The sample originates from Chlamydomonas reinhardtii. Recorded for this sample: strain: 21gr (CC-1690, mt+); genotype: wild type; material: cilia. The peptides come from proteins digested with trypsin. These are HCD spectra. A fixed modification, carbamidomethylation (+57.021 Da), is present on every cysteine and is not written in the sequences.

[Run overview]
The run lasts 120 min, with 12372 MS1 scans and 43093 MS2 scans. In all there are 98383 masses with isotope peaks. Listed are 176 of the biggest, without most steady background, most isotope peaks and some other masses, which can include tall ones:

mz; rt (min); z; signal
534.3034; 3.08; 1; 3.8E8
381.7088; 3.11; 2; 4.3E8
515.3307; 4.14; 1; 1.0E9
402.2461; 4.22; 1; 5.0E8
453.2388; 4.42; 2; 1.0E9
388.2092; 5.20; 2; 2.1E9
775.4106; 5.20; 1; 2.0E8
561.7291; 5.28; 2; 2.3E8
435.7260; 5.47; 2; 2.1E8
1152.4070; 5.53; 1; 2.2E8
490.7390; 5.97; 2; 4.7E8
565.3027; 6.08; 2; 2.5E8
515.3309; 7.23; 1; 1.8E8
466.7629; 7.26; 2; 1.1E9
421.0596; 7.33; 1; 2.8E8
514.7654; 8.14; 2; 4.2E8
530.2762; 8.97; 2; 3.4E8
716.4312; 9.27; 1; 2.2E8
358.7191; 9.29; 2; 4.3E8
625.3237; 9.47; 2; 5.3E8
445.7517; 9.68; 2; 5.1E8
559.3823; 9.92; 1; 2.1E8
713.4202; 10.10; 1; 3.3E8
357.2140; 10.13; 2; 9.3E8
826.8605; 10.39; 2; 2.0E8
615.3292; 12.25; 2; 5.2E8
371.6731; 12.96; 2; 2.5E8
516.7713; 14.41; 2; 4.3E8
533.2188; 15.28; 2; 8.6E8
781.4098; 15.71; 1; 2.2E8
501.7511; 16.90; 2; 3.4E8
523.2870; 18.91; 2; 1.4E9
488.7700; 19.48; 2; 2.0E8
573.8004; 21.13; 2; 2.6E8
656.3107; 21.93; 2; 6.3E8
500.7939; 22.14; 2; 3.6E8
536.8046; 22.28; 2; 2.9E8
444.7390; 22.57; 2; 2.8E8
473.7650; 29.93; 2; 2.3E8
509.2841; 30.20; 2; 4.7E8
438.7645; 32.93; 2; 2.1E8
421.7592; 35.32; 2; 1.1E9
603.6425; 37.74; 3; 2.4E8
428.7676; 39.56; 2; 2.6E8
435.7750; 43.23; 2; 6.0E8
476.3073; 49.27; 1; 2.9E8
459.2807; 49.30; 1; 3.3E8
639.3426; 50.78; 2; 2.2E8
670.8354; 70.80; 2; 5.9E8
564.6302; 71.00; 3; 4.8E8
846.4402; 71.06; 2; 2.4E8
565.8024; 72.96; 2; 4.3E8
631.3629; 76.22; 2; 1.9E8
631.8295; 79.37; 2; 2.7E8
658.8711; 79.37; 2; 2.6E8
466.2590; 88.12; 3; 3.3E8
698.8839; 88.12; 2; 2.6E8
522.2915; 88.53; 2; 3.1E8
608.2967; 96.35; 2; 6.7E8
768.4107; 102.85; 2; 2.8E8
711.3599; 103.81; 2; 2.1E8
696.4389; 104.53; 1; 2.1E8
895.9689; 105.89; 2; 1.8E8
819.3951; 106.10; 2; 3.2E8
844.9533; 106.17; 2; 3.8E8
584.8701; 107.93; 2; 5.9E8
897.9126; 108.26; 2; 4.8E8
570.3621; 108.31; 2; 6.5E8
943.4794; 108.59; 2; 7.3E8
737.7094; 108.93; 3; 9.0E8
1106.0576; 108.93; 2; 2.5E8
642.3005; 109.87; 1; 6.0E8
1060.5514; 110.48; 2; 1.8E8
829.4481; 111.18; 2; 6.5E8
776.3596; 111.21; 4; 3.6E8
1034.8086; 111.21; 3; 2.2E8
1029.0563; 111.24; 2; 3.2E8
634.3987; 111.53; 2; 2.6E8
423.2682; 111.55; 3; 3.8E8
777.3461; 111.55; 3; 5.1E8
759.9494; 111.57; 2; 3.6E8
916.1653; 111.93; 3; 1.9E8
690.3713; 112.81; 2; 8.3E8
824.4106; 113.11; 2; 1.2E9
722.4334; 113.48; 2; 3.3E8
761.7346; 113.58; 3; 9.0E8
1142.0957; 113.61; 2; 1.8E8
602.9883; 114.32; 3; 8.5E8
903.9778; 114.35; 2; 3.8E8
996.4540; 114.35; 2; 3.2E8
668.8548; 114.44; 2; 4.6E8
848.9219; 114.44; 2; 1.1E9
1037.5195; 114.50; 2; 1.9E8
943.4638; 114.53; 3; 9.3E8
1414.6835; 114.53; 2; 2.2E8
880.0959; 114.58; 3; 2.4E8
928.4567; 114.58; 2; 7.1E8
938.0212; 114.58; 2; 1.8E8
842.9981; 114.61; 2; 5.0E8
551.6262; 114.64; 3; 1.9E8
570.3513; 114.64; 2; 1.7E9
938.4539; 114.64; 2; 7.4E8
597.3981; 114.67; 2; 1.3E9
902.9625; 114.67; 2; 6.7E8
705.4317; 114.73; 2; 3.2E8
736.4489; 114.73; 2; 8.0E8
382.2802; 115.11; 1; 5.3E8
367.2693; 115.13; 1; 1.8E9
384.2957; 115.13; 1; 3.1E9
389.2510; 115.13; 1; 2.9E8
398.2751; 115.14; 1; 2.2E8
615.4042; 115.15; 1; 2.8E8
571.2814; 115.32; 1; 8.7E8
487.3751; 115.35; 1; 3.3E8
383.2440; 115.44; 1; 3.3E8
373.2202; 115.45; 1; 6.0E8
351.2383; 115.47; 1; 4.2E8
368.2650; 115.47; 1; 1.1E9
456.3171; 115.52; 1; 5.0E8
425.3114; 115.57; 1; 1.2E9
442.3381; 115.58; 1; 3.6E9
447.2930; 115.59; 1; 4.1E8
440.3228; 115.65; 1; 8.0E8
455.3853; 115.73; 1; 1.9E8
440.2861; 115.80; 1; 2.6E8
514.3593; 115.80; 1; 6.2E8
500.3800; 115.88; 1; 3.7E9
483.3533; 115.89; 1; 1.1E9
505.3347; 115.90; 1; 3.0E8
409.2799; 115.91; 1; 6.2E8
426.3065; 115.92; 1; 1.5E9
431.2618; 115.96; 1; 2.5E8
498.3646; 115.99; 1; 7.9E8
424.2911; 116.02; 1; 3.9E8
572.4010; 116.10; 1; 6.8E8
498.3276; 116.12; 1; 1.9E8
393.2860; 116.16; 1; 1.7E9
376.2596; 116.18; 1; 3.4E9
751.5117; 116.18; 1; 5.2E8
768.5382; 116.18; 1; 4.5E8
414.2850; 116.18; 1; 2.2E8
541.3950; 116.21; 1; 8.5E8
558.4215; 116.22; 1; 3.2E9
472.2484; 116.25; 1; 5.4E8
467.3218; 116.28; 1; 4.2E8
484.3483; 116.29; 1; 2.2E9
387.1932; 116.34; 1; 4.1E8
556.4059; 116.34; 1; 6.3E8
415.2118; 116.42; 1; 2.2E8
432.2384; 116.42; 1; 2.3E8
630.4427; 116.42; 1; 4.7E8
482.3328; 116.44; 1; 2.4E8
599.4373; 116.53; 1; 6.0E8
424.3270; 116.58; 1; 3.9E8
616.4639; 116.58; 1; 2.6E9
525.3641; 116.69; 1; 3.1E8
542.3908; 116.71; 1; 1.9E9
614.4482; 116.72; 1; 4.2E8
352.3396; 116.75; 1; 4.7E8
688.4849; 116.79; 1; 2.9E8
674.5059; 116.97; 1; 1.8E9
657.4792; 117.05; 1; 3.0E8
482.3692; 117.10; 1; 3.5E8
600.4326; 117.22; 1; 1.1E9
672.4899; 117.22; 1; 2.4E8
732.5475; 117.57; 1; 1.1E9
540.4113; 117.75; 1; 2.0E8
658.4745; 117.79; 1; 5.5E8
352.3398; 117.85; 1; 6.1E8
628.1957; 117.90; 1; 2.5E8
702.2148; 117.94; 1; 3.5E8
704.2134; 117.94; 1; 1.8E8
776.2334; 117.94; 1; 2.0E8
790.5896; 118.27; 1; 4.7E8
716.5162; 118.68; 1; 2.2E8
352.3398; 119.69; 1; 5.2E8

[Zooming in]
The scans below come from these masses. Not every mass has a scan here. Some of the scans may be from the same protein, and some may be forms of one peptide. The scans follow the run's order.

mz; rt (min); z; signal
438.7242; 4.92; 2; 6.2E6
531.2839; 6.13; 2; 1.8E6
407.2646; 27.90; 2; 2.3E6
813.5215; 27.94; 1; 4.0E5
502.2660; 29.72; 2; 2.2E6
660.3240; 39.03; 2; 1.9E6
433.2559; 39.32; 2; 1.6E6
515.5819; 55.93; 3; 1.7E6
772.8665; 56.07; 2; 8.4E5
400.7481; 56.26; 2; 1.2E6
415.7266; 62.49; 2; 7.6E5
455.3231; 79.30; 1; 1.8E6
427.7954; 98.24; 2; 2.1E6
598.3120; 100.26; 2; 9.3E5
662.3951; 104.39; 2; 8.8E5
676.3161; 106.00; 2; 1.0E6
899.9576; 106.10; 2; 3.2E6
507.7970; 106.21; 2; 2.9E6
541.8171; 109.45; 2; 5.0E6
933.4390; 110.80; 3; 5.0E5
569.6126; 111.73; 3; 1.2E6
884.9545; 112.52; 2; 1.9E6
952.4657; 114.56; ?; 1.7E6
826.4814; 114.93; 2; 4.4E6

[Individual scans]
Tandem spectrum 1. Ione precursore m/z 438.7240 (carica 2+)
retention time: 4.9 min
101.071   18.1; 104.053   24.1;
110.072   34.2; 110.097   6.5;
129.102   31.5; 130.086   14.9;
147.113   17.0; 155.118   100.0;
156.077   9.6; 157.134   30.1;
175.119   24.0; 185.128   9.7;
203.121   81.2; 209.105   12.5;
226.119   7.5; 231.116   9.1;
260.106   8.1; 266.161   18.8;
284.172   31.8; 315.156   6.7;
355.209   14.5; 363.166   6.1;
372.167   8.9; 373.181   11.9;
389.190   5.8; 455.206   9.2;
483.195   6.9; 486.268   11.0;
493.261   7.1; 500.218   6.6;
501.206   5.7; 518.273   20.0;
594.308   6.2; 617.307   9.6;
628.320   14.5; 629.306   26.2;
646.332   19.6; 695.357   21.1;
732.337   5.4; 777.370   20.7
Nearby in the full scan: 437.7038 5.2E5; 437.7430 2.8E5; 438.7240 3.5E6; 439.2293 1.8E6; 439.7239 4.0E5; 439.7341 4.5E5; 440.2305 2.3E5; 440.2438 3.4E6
Potential peptides: {"VMQYAHK": "high, 99%"}
Protein: EndoU domain-containing protein (CHLRE_14g631900v5, A8IUR4)
Assigned peaks:
imm(Q) 101.071
imm(M) 104.053
imm(H) 110.072
y(1)-H2O 129.102
y(1)-NH3 130.086
y(1) 147.113
a(2) 203.121
internal AH 209.105
b(2) 231.116
internal MQ 260.106
y(2)-H2O 266.161
y(2) 284.172
y(5)-NH3++ 315.156
y(3) 355.209
internal QYA 363.166
internal YAH 372.167
y(6)++ 389.190
y(4) 518.273
y(5)-NH3 629.306
y(5) 646.332
y(6) 777.370

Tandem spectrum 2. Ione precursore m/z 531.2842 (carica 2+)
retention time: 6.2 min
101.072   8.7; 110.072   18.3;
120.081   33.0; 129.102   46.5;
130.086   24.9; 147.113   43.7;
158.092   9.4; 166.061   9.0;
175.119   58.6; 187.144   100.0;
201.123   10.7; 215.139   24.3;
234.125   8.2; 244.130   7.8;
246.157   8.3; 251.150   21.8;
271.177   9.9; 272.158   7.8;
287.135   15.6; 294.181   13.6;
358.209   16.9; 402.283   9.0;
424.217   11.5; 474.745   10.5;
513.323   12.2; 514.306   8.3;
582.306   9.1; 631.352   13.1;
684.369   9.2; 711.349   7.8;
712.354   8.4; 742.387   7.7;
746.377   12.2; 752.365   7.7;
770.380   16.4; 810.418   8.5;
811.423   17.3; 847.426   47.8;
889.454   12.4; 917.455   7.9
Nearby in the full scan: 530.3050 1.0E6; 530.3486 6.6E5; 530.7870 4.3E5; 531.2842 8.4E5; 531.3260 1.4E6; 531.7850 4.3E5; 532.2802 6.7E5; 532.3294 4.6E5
Potential peptides: {"TLTDNDVKR": "high, 99%"}
Protein: Calcium-dependent protein kinase (CHLRE_13g571700v5, A8HSJ3)
Assigned peaks:
y(1)-NH3 158.092
y(1) 175.119
a(2) 187.144
b(2) 215.139
y(3) 402.283
y(7)++ 424.217
y(5) 631.352
y(6) 746.377
y(7) 847.426

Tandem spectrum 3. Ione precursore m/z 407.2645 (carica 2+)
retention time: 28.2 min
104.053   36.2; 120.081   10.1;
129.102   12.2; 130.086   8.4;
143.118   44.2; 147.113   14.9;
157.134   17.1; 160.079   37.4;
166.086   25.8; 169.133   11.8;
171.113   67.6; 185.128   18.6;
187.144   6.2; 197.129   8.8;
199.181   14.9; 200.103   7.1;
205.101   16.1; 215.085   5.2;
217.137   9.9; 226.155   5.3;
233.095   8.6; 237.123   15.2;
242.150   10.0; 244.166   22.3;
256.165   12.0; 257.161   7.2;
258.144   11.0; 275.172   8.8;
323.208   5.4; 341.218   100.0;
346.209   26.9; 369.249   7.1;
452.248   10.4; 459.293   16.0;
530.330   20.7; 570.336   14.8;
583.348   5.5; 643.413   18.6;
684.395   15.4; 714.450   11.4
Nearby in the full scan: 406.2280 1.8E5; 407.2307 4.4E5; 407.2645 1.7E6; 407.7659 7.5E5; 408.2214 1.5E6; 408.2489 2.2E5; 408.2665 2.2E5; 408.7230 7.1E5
Potential peptides: {"VALAIAQK": "high, 99%"}
Protein: Coiled-coil flagellar protein (MBO2, Q8S4W6)
Assigned peaks:
y(1)-H2O 129.102
y(1)-NH3 130.086
a(2) 143.118
y(1) 147.113
b(2) 171.113
internal ALA 256.165
y(2)-H2O 257.161
y(2)-NH3 258.144
y(2) 275.172
y(3) 346.209
internal ALAI 369.249
y(4) 459.293
y(5) 530.330
y(6) 643.413
y(7) 714.450

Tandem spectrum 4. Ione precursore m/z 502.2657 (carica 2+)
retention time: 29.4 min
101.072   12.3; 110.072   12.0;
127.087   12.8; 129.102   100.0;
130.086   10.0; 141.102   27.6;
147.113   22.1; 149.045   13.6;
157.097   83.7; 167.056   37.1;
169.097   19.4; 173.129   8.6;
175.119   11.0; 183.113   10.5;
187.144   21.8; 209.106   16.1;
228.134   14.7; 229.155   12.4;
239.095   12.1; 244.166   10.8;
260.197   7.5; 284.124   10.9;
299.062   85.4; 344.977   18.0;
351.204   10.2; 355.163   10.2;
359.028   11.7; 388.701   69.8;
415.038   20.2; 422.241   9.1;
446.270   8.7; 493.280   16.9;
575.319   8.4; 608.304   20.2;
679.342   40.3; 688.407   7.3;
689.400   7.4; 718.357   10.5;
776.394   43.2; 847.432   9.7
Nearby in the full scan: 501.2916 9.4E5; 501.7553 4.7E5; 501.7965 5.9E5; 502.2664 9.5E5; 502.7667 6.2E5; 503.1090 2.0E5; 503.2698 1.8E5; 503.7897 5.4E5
Potential peptides: {"GVAPADAAGFK": "high, 99%"}
Protein: EndoU domain-containing protein (CHLRE_14g631900v5, A8IUR4)
Assigned peaks:
a(2) 129.102
y(1)-NH3 130.086
internal AP-CO 141.102
y(1) 147.113
b(2) 157.097
internal AP 169.097
b(3) 228.134
internal PAD 284.124
y(3) 351.204
internal APAD 355.163
y(8)++ 388.701
y(4) 422.241
y(5) 493.280
y(6) 608.304
y(7) 679.342
y(8) 776.394
y(9) 847.432

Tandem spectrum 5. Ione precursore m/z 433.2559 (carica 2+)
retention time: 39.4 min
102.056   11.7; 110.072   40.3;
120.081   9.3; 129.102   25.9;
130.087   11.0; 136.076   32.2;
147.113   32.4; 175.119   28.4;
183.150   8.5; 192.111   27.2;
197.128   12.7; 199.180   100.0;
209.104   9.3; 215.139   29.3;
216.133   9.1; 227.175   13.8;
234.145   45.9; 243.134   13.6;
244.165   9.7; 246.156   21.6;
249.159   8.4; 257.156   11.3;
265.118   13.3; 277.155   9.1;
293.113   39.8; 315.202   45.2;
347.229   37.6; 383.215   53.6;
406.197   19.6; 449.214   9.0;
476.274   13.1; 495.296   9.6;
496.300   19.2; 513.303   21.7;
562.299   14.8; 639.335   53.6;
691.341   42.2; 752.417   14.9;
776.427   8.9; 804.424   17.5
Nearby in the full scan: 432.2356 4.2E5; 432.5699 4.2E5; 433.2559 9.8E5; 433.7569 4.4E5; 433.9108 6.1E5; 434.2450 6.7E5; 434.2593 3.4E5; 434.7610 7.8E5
Potential peptides: {"IIYELSK": "high, 99%"}
Protein: Coiled-coil flagellar protein (MBO2, Q8S4W6)
Assigned peaks:
imm(E) 102.056
y(1)-H2O 129.102
y(1)-NH3 130.087
imm(Y) 136.076
y(1) 147.113
a(2) 199.180
y(2)-H2O 216.133
b(2) 227.175
y(2) 234.145
y(3) 347.229
internal IYE 406.197
y(4) 476.274
y(5) 639.335
y(6) 752.417
Likely interfering peptide: YRELELIHAR/3 at m/z 433.91, with y(1) 175.119, y(2) 246.156, y(3) 383.215, b(3) 449.214, y(4) 496.300, b(4) 562.299, b(5) 691.341, b(6) 804.424

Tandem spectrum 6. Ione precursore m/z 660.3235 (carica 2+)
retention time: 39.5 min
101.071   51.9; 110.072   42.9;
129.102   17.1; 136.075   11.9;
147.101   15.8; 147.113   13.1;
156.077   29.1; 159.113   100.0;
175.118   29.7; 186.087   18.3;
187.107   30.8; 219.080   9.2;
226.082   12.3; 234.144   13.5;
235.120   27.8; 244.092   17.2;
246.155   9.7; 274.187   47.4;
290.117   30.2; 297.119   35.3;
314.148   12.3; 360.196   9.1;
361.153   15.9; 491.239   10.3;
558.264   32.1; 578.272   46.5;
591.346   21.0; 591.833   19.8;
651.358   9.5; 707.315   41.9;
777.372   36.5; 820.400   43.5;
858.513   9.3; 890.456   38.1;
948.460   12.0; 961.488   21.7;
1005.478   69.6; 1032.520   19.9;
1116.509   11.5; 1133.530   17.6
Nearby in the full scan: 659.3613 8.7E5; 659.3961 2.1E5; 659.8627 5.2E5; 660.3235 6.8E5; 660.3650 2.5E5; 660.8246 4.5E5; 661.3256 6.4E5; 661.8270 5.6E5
Potential peptides: {"SVQGQLESMNAR": "high, 99%"}
Protein: Coiled-coil flagellar protein (MBO2, Q8S4W6)
Assigned peaks:
imm(Q) 101.071
a(2) 159.113
y(1) 175.118
internal QG 186.087
b(2) 187.107
internal SM 219.080
y(2) 246.155
internal QGQ 314.148
y(3) 360.196
y(4) 491.239
y(10)-H2O++ 558.264
y(5) 578.272
y(6) 707.315
y(7) 820.400
y(8) 948.460
y(9) 1005.478
y(10)-NH3 1116.509
y(10) 1133.530

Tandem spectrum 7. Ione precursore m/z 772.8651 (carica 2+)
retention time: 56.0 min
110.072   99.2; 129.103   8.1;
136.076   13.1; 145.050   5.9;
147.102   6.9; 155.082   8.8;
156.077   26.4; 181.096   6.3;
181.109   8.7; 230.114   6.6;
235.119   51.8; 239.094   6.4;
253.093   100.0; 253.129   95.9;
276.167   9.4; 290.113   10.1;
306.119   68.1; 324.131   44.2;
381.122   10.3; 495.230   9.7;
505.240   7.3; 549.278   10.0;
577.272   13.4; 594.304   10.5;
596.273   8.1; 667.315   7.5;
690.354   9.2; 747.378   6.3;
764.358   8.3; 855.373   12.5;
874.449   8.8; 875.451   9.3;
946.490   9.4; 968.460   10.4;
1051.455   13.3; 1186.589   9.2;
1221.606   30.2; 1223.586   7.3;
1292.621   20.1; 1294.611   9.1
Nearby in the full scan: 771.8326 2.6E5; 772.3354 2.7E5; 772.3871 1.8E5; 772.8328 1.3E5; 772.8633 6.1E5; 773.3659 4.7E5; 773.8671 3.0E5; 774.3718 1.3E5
Potential peptides: {"HDAPGVLGMATGGQPH": "high, 99%"}
Protein: Peptidyl-prolyl cis-trans isomerase (CHLRE_02g114700v5, A8I2U9)
Assigned peaks:
imm(H) 110.072
internal PG 155.082
y(1) 156.077
internal ATG 230.114
y(2)-H2O 235.119
b(2) 253.093
y(2) 253.129
b(3)-H2O 306.119
b(3) 324.131
y(5) 495.230
a(6) 549.278
b(6) 577.272
y(6) 596.273
y(7) 667.315
b(7) 690.354
b(8) 747.378
parent-NH3++ 764.358
y(9) 855.373
y(10) 968.460
y(13) 1221.606

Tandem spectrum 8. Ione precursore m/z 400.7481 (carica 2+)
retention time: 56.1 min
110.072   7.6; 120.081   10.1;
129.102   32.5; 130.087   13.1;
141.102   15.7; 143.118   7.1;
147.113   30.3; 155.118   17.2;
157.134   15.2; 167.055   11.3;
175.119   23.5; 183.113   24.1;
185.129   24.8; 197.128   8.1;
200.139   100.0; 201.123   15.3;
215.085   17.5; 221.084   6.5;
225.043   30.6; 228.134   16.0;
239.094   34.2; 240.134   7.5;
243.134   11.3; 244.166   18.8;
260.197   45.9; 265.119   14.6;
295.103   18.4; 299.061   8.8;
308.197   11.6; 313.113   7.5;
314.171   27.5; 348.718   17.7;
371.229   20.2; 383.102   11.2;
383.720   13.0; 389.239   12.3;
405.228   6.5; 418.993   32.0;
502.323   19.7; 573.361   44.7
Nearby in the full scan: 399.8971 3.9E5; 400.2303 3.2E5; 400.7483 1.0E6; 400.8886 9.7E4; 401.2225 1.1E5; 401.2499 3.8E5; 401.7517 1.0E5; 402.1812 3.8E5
Potential peptides: {"NLALELK": "high, 99%"}
Protein: Coiled-coil flagellar protein (MBO2, Q8S4W6)
Assigned peaks:
y(1)-H2O 129.102
y(1)-NH3 130.087
y(1) 147.113
a(2) 200.139
b(2) 228.134
y(2) 260.197
internal ALE 314.171
y(3)-H2O 371.229
y(3) 389.239
y(4) 502.323
y(5) 573.361

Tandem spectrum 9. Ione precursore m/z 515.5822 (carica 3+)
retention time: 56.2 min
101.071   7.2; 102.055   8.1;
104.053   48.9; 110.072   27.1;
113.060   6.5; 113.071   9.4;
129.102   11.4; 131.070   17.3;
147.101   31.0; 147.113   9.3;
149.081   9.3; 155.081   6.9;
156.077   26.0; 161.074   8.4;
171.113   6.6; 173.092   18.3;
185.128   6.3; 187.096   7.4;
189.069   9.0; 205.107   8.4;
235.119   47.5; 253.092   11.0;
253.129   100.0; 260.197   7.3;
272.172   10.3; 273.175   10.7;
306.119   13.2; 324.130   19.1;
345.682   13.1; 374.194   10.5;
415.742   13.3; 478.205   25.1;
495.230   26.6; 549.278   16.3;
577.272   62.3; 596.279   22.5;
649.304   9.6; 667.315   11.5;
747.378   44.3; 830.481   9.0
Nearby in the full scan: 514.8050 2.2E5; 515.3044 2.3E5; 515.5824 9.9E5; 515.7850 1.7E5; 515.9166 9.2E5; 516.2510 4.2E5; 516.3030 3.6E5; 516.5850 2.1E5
Same neutral mass as scan 7, in a different charge state and at about the same time. Shared peaks include scan 7's b(3), b(6), b(8), y(1), y(2), y(5), y(6) and y(7).
Potential peptides: {"HDAPGVLGMATGGQPH": "high, 99%"}
Protein: Peptidyl-prolyl cis-trans isomerase (CHLRE_02g114700v5, A8I2U9)
Assigned peaks:
imm(Q) 101.071
imm(M) 104.053
imm(H) 110.072
internal PG 155.081
y(1) 156.077
internal GM-CO 161.074
internal LG 171.113
internal AT 173.092
internal GM 189.069
y(2)-H2O 235.119
b(2) 253.092
y(2) 253.129
b(3)-H2O 306.119
b(3) 324.130
b(7)++ 345.682
b(8)++ 374.194
b(5) 478.205
y(5) 495.230
a(6) 549.278
b(6) 577.272
y(6) 596.279
y(7)-H2O 649.304
y(7) 667.315
b(8) 747.378

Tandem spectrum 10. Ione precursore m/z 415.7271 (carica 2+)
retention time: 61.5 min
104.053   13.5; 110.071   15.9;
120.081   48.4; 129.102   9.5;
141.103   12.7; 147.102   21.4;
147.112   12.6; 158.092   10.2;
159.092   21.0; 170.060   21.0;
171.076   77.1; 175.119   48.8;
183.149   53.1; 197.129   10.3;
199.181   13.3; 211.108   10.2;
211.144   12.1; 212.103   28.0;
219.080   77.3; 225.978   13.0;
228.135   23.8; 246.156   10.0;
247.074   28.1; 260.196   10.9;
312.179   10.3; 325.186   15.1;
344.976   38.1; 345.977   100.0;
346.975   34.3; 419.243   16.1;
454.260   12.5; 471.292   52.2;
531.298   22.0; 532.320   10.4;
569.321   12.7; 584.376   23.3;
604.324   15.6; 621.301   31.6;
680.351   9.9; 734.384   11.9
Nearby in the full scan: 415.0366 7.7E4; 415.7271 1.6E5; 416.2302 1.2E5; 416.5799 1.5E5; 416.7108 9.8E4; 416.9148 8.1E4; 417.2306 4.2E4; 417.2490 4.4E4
Potential peptides: {"DMLPNLK": "fairly high, 95%"}
Protein: Coiled-coil flagellar protein (MBO2, Q8S4W6)
Assigned peaks:
imm(M) 104.053
y(1)-H2O 129.102
y(1) 147.112
a(2) 219.080
b(2) 247.074
y(2) 260.196
internal LPN 325.186
y(4) 471.292
y(5) 584.376

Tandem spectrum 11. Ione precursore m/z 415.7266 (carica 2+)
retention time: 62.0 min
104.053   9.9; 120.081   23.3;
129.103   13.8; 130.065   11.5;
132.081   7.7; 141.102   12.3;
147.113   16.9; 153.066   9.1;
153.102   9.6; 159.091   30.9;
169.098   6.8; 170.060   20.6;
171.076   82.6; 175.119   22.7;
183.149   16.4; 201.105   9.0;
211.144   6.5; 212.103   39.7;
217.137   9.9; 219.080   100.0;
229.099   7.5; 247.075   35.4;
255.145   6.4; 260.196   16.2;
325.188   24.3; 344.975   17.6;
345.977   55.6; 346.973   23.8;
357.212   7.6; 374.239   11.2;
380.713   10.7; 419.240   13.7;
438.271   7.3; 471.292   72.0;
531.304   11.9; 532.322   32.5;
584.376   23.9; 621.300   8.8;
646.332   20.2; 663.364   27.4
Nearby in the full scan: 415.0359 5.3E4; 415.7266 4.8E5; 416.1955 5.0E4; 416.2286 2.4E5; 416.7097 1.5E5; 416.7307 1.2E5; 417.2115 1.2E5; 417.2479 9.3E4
Same precursor as scan 10. Shared peaks include that scan's b(2), y(1), y(2), y(4) and y(5).
Potential peptides: {"DMLPNLK": "high, 99%"}
Protein: Coiled-coil flagellar protein (MBO2, Q8S4W6)
Assigned peaks:
imm(M) 104.053
y(1)-H2O 129.103
y(1) 147.113
a(2) 219.080
b(2) 247.075
y(2) 260.196
internal LPN 325.188
y(3)-NH3 357.212
y(3) 374.239
internal LPNL 438.271
y(4) 471.292
y(5) 584.376

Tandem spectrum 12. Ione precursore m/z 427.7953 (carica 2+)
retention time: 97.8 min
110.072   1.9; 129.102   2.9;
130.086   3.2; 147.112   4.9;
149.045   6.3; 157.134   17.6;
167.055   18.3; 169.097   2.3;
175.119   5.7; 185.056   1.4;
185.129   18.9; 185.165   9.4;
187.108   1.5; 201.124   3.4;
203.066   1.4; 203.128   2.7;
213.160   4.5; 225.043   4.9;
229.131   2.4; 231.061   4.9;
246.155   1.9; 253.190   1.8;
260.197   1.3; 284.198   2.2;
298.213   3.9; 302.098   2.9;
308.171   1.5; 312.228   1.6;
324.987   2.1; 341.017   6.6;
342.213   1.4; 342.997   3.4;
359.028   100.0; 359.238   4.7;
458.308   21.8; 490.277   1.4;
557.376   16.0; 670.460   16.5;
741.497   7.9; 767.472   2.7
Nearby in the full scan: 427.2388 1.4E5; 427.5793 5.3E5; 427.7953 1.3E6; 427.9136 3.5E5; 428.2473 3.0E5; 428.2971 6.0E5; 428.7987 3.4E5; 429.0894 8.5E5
Potential peptides: {"LALVVLAR": "high, 99%"}
Protein: Calcium-dependent protein kinase (CHLRE_13g571700v5, A8HSJ3)
Assigned peaks:
a(2) 157.134
y(1) 175.119
b(2) 185.129
y(2)-NH3 229.131
y(2) 246.155
internal ALV 284.198
b(3) 298.213
internal LVV 312.228
y(3)-NH3 342.213
y(3) 359.238
y(4) 458.308
y(5) 557.376
y(6) 670.460
y(7) 741.497

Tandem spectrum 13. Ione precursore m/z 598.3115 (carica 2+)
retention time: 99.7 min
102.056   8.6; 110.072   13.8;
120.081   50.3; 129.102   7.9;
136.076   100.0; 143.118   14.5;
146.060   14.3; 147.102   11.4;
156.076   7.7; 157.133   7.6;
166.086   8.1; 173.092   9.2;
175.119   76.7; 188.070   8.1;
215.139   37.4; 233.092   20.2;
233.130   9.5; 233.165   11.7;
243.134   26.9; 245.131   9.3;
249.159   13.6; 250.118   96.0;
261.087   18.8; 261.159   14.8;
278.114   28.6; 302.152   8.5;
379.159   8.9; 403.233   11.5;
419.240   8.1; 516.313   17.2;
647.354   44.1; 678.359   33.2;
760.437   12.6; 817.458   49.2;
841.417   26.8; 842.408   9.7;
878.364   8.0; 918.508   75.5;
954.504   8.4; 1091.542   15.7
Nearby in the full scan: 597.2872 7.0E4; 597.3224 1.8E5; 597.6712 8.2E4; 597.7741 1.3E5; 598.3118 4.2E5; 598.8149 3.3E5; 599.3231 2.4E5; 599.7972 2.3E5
Potential peptides: {"NYTGIMLIDR": "high, 99%"}
Protein: Coiled-coil flagellar protein (MBO2, Q8S4W6)
Assigned peaks:
imm(Y) 136.076
y(1) 175.119
internal IM 245.131
a(2) 250.118
b(2)-NH3 261.087
b(2) 278.114
internal GIM 302.152
b(3) 379.159
y(3) 403.233
y(4) 516.313
y(5) 647.354
y(6) 760.437
y(7) 817.458
y(8) 918.508

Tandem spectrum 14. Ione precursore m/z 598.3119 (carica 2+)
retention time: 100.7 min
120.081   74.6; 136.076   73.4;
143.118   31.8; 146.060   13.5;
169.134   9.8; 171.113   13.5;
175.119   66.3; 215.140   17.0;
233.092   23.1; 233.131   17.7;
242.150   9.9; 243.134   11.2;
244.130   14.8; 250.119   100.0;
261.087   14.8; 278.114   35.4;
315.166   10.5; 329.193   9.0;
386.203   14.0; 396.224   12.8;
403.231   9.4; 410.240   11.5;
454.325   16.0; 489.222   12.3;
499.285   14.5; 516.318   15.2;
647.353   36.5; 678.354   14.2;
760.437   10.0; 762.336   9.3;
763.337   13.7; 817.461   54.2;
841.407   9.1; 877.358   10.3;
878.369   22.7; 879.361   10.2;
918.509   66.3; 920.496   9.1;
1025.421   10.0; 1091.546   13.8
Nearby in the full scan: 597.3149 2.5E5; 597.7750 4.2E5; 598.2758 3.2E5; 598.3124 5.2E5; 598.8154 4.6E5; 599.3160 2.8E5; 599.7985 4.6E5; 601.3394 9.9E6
Same precursor as scan 13. The peaks in common include that scan's b(2), y(1), y(3), y(4), y(5), y(6), y(7) and y(8).
Potential peptides: {"NYTGIMLIDR": "high, 99%"}
Protein: Coiled-coil flagellar protein (MBO2, Q8S4W6)
Assigned peaks:
imm(Y) 136.076
internal GI-CO 143.118
internal GI 171.113
y(1) 175.119
a(2) 250.119
b(2)-NH3 261.087
b(2) 278.114
y(3)-NH3 386.203
y(3) 403.231
y(4)-NH3 499.285
y(4) 516.318
y(5) 647.353
y(6) 760.437
y(7) 817.461
y(8) 918.509

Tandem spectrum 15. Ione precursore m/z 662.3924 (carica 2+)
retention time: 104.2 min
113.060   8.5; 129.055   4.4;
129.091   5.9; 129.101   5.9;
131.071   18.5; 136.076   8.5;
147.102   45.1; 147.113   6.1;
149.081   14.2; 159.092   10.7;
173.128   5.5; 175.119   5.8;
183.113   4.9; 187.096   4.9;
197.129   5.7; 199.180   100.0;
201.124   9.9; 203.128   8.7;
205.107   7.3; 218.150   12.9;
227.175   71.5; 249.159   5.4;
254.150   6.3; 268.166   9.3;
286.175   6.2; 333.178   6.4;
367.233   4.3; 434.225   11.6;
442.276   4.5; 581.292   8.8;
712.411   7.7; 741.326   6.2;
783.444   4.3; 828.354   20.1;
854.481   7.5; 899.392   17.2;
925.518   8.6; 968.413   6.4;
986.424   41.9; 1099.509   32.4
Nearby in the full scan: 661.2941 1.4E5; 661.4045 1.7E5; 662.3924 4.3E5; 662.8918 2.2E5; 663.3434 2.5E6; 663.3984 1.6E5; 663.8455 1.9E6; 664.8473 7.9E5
Potential peptides: {"ITALAAAGNVPGLR": "fairly high, 90%"}
Protein: Uncharacterized protein (CHLRE_12g483800v5, A0A2K3D1M4)
Assigned peaks:
y(1) 175.119
b(2)-H2O 197.129
b(3)-H2O 268.166
b(3) 286.175
y(4) 442.276
y(7) 712.411
b(9) 783.444
y(9) 854.481
y(10) 925.518
Likely interfering peptide: LLLSASCFTDAK/2 at m/z 663.34, with y(1) 147.113, y(2) 218.150, b(2) 227.175, y(3) 333.178, y(4) 434.225, y(5) 581.292, y(6) 741.326, y(7) 828.354, y(8) 899.392, y(9) 986.424, y(10) 1099.509

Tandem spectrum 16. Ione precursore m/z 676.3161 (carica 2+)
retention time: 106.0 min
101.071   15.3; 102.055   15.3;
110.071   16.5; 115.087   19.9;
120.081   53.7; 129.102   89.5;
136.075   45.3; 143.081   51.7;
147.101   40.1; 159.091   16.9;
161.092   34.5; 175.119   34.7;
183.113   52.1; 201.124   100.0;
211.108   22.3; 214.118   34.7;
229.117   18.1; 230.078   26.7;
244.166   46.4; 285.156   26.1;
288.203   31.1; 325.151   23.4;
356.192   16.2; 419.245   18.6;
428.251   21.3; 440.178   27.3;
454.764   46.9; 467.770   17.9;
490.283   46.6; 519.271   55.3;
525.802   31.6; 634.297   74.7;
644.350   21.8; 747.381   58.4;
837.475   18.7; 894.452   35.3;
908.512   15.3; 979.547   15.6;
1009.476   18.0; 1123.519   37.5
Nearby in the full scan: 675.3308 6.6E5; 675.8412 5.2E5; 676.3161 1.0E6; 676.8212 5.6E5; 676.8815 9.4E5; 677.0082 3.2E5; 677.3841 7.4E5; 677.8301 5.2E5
Potential peptides: {"EVNDFLDACLR": "fairly high, 90%"}
Protein: EndoU domain-containing protein (CHLRE_14g631900v5, A8IUR4)
Assigned peaks:
a(1) 102.055
imm(F) 120.081
y(1) 175.119
a(2) 201.124
b(2)-H2O 211.108
internal VN 214.118
b(2) 229.117
internal ND 230.078
y(2) 288.203
b(3)-H2O 325.151
b(4)-H2O 440.178
y(4) 519.271
y(5) 634.297
y(6) 747.381
y(7) 894.452
y(8) 1009.476
y(9) 1123.519

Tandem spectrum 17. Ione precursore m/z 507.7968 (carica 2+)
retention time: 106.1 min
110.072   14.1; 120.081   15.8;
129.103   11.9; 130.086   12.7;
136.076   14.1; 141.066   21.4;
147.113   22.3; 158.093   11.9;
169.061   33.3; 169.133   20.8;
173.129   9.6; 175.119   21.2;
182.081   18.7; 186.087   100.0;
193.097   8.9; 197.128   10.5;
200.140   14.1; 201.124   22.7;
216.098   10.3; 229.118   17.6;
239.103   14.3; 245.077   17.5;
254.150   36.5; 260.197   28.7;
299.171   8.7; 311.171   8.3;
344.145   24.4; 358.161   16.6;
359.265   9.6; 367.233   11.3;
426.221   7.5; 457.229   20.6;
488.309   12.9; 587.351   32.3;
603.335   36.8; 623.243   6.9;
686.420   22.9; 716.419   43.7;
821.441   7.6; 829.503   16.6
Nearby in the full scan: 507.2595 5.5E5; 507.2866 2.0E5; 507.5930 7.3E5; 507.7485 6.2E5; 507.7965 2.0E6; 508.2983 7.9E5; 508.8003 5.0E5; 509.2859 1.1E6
Potential peptides: {"ANILDEVIK": "high, 99%"}
Protein: Coiled-coil flagellar protein (MBO2, Q8S4W6)
Assigned peaks:
y(1)-H2O 129.103
y(1)-NH3 130.086
y(1) 147.113
a(2) 158.093
b(2)-NH3 169.061
b(2) 186.087
internal LD-CO 201.124
internal LD 229.118
internal DE 245.077
y(2) 260.197
b(3) 299.171
internal DEV 344.145
internal LDE 358.161
y(3) 359.265
internal LDEV 457.229
y(4) 488.309
y(5) 603.335
y(6) 716.419
y(7) 829.503

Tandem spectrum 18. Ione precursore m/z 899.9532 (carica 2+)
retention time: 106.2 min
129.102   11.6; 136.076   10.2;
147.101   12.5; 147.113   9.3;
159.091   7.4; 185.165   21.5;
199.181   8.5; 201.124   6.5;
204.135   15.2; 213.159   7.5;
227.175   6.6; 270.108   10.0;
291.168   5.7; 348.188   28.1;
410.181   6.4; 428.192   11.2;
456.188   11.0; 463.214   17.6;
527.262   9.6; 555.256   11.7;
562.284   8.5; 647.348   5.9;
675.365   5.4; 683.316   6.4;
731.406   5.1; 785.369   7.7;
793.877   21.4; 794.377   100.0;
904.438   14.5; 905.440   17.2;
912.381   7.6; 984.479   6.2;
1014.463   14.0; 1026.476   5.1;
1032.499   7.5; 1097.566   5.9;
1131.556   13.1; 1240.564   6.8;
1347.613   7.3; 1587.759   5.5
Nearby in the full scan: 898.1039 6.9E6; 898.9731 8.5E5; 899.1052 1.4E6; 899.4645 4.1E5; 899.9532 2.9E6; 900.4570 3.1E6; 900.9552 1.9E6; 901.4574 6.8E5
Potential peptides: {"IVPN[Deamidated]GWVQGGDIVDGSGK": "fairly high, 95%"}
Protein: Peptidyl-prolyl cis-trans isomerase (CHLRE_02g114700v5, A8I2U9)
Assigned peaks:
y(1)-H2O 129.102
y(1) 147.113
imm(W) 159.091
a(2) 185.165
y(2) 204.135
b(2) 213.159
internal PN[Deamidated]G 270.108
y(3) 291.168
y(4) 348.188
internal PN[Deamidated]GW 456.188
y(5) 463.214
internal PN[Deamidated]GWV 555.256
y(6) 562.284
y(7) 675.365
internal PN[Deamidated]GWVQ 683.316
y(16)-NH3++ 785.369
y(16)++ 793.877
y(10) 904.438
y(11) 1032.499
y(12) 1131.556

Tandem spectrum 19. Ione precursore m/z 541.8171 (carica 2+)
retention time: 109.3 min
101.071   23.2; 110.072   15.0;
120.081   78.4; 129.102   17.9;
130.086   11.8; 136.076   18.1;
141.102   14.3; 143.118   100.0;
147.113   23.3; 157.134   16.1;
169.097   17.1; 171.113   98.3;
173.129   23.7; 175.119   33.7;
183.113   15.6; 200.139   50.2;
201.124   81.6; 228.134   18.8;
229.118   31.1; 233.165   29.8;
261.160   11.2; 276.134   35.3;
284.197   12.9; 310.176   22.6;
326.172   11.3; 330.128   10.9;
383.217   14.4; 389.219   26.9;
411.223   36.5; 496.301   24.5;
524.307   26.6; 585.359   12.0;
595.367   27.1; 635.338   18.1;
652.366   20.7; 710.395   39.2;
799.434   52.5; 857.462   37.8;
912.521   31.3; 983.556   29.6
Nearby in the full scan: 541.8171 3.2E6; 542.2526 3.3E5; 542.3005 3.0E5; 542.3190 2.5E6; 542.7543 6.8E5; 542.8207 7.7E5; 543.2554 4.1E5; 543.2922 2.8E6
Potential peptides: {"VALFQLTYK": "high, 99%"}
Protein: Coiled-coil flagellar protein (MBO2, Q8S4W6)
Assigned peaks:
imm(Q) 101.071
imm(F) 120.081
y(1)-H2O 129.102
y(1)-NH3 130.086
imm(Y) 136.076
a(2) 143.118
y(1) 147.113
b(2) 171.113
internal LF-CO 233.165
internal LF 261.160
internal FQ 276.134
b(3) 284.197
y(2) 310.176
internal LFQ 389.219
y(3) 411.223
y(4) 524.307
y(5)-NH3 635.338
y(5) 652.366
y(6) 799.434
y(7) 912.521
y(8) 983.556

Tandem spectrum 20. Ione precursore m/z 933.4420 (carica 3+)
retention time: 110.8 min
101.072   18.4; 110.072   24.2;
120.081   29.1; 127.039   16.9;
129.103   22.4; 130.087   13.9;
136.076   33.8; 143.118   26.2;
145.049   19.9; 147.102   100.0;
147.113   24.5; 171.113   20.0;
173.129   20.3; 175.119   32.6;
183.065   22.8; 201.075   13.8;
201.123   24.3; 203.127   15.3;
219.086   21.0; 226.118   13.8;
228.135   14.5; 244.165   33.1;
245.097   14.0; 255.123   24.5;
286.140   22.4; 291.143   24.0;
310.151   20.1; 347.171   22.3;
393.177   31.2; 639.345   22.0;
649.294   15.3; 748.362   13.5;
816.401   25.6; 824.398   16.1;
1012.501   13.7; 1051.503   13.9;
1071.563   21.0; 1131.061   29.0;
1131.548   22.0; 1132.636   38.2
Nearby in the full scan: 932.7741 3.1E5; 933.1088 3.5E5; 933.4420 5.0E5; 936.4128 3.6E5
Potential peptides: no peptide assigned

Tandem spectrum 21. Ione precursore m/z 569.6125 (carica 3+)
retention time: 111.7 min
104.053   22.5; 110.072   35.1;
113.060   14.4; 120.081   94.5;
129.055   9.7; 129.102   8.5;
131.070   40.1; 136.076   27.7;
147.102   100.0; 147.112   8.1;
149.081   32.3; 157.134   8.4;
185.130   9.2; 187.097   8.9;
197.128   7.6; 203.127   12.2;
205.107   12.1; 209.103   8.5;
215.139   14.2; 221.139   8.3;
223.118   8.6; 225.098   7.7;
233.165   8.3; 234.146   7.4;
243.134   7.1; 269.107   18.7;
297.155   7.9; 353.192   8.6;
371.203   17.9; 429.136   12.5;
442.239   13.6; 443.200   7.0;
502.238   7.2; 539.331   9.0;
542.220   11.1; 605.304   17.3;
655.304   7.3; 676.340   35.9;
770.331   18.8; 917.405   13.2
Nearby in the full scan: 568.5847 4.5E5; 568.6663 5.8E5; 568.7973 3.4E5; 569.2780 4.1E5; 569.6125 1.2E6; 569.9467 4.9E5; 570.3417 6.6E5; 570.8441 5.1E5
Potential peptides: {"MHCLLDFIAYAHSK picked at isotope +1": "high, 99%"}
Protein: Calcium-dependent protein kinase (CHLRE_13g571700v5, A8HSJ3)
Assigned peaks:
imm(M) 104.053
imm(H) 110.072
imm(F) 120.081
y(1)-H2O 129.102
imm(Y) 136.076
y(1) 147.112
internal AH 209.103
internal HS 225.098
y(2) 234.146
b(2) 269.107
y(3)-H2O 353.192
y(3) 371.203
b(3) 429.136
y(4) 442.239
internal AYAH 443.200
b(4) 542.220
y(5) 605.304
b(5) 655.304
y(6) 676.340
b(6) 770.331
b(7) 917.405

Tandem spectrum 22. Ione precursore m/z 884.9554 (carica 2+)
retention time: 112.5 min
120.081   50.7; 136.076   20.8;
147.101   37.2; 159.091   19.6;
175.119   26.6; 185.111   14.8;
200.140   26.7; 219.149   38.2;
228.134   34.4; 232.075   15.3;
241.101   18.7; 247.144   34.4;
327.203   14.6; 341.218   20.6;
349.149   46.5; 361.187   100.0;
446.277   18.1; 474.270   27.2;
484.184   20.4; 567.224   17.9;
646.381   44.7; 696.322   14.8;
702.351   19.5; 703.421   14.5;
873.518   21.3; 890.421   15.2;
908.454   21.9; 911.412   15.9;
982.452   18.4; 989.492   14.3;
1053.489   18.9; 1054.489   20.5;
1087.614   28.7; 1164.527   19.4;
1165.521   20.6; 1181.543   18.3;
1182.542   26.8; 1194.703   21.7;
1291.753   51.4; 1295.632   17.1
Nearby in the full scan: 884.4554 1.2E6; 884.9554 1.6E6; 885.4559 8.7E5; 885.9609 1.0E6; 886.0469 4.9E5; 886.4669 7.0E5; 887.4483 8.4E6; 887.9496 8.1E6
Potential peptides: {"FVNLIQAASQSTTEMK picked at isotope +1": "high, 99%"}
Protein: Coiled-coil flagellar protein (MBO2, Q8S4W6)
Assigned peaks:
imm(F) 120.081
a(2) 219.149
b(2) 247.144
internal VNL 327.203
internal NLI 341.218
b(3) 361.187
a(4) 446.277
b(4) 474.270
y(6) 696.322
y(8) 911.412
y(9) 982.452
y(10) 1053.489
y(10) iso1 1054.489
y(11)-NH3 1164.527
y(11)-NH3 iso1 1165.521
y(11) 1181.543
y(11) iso1 1182.542

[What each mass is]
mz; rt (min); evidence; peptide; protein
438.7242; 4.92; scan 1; VMQYAHK; EndoU domain-containing protein (A8IUR4)
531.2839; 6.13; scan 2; TLTDNDVKR; Calcium-dependent protein kinase (A8HSJ3)
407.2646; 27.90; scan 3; VALAIAQK; MBO2
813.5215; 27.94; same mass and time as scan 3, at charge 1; VALAIAQK; MBO2
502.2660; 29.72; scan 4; GVAPADAAGFK; EndoU domain-containing protein (A8IUR4)
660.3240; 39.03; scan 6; SVQGQLESMNAR; MBO2
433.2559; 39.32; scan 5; IIYELSK; MBO2
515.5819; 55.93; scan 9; HDAPGVLGMATGGQPH; Peptidyl-prolyl cis-trans isomerase (A8I2U9)
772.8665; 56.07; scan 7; HDAPGVLGMATGGQPH; Peptidyl-prolyl cis-trans isomerase (A8I2U9)
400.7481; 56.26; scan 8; NLALELK; MBO2
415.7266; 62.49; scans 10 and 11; DMLPNLK; MBO2
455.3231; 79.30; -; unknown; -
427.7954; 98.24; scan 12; LALVVLAR; Calcium-dependent protein kinase (A8HSJ3)
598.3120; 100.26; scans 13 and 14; NYTGIMLIDR; MBO2
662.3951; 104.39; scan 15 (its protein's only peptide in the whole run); ITALAAAGNVPGLR; Uncharacterized protein (A0A2K3D1M4) (rests on one peptide)
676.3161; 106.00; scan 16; EVNDFLDACLR; EndoU domain-containing protein (A8IUR4)
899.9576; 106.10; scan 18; IVPN[Deamidated]GWVQGGDIVDGSGK; Peptidyl-prolyl cis-trans isomerase (A8I2U9)
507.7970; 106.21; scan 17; ANILDEVIK; MBO2
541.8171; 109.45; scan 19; VALFQLTYK; MBO2
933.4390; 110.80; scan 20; unknown; -
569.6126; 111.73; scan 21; MHCLLDFIAYAHSK picked at isotope +1; Calcium-dependent protein kinase (A8HSJ3)
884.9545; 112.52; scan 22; FVNLIQAASQSTTEMK picked at isotope +1; MBO2
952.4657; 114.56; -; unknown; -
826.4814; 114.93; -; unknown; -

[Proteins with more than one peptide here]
- Scans 1, 4 and 16: 3 peptides of EndoU domain-containing protein (CHLRE_14g631900v5, A8IUR4). These scans cover residues 95-105, 108-114 and 120-130 of its 292 residues.
- Scans 2, 12 and 21: 3 peptides of Calcium-dependent protein kinase (CHLRE_13g571700v5, A8HSJ3). These scans cover residues 171-184 and 355-371 of its 504 residues.
- Scans 3, 5, 6, 8, 10, 11, 13, 14, 17, 19 and 22: 9 peptides of Coiled-coil flagellar protein (MBO2, Q8S4W6). These scans cover residues 19-25, 224-235, 308-314, 346-352, 401-409, 442-449, 498-513, 608-617 and 628-636 of its 920 residues.
- Scans 7, 9 and 18: 2 peptides of Peptidyl-prolyl cis-trans isomerase (CHLRE_02g114700v5, A8I2U9). These scans cover residues 67-84 and 100-115 of its 181 residues.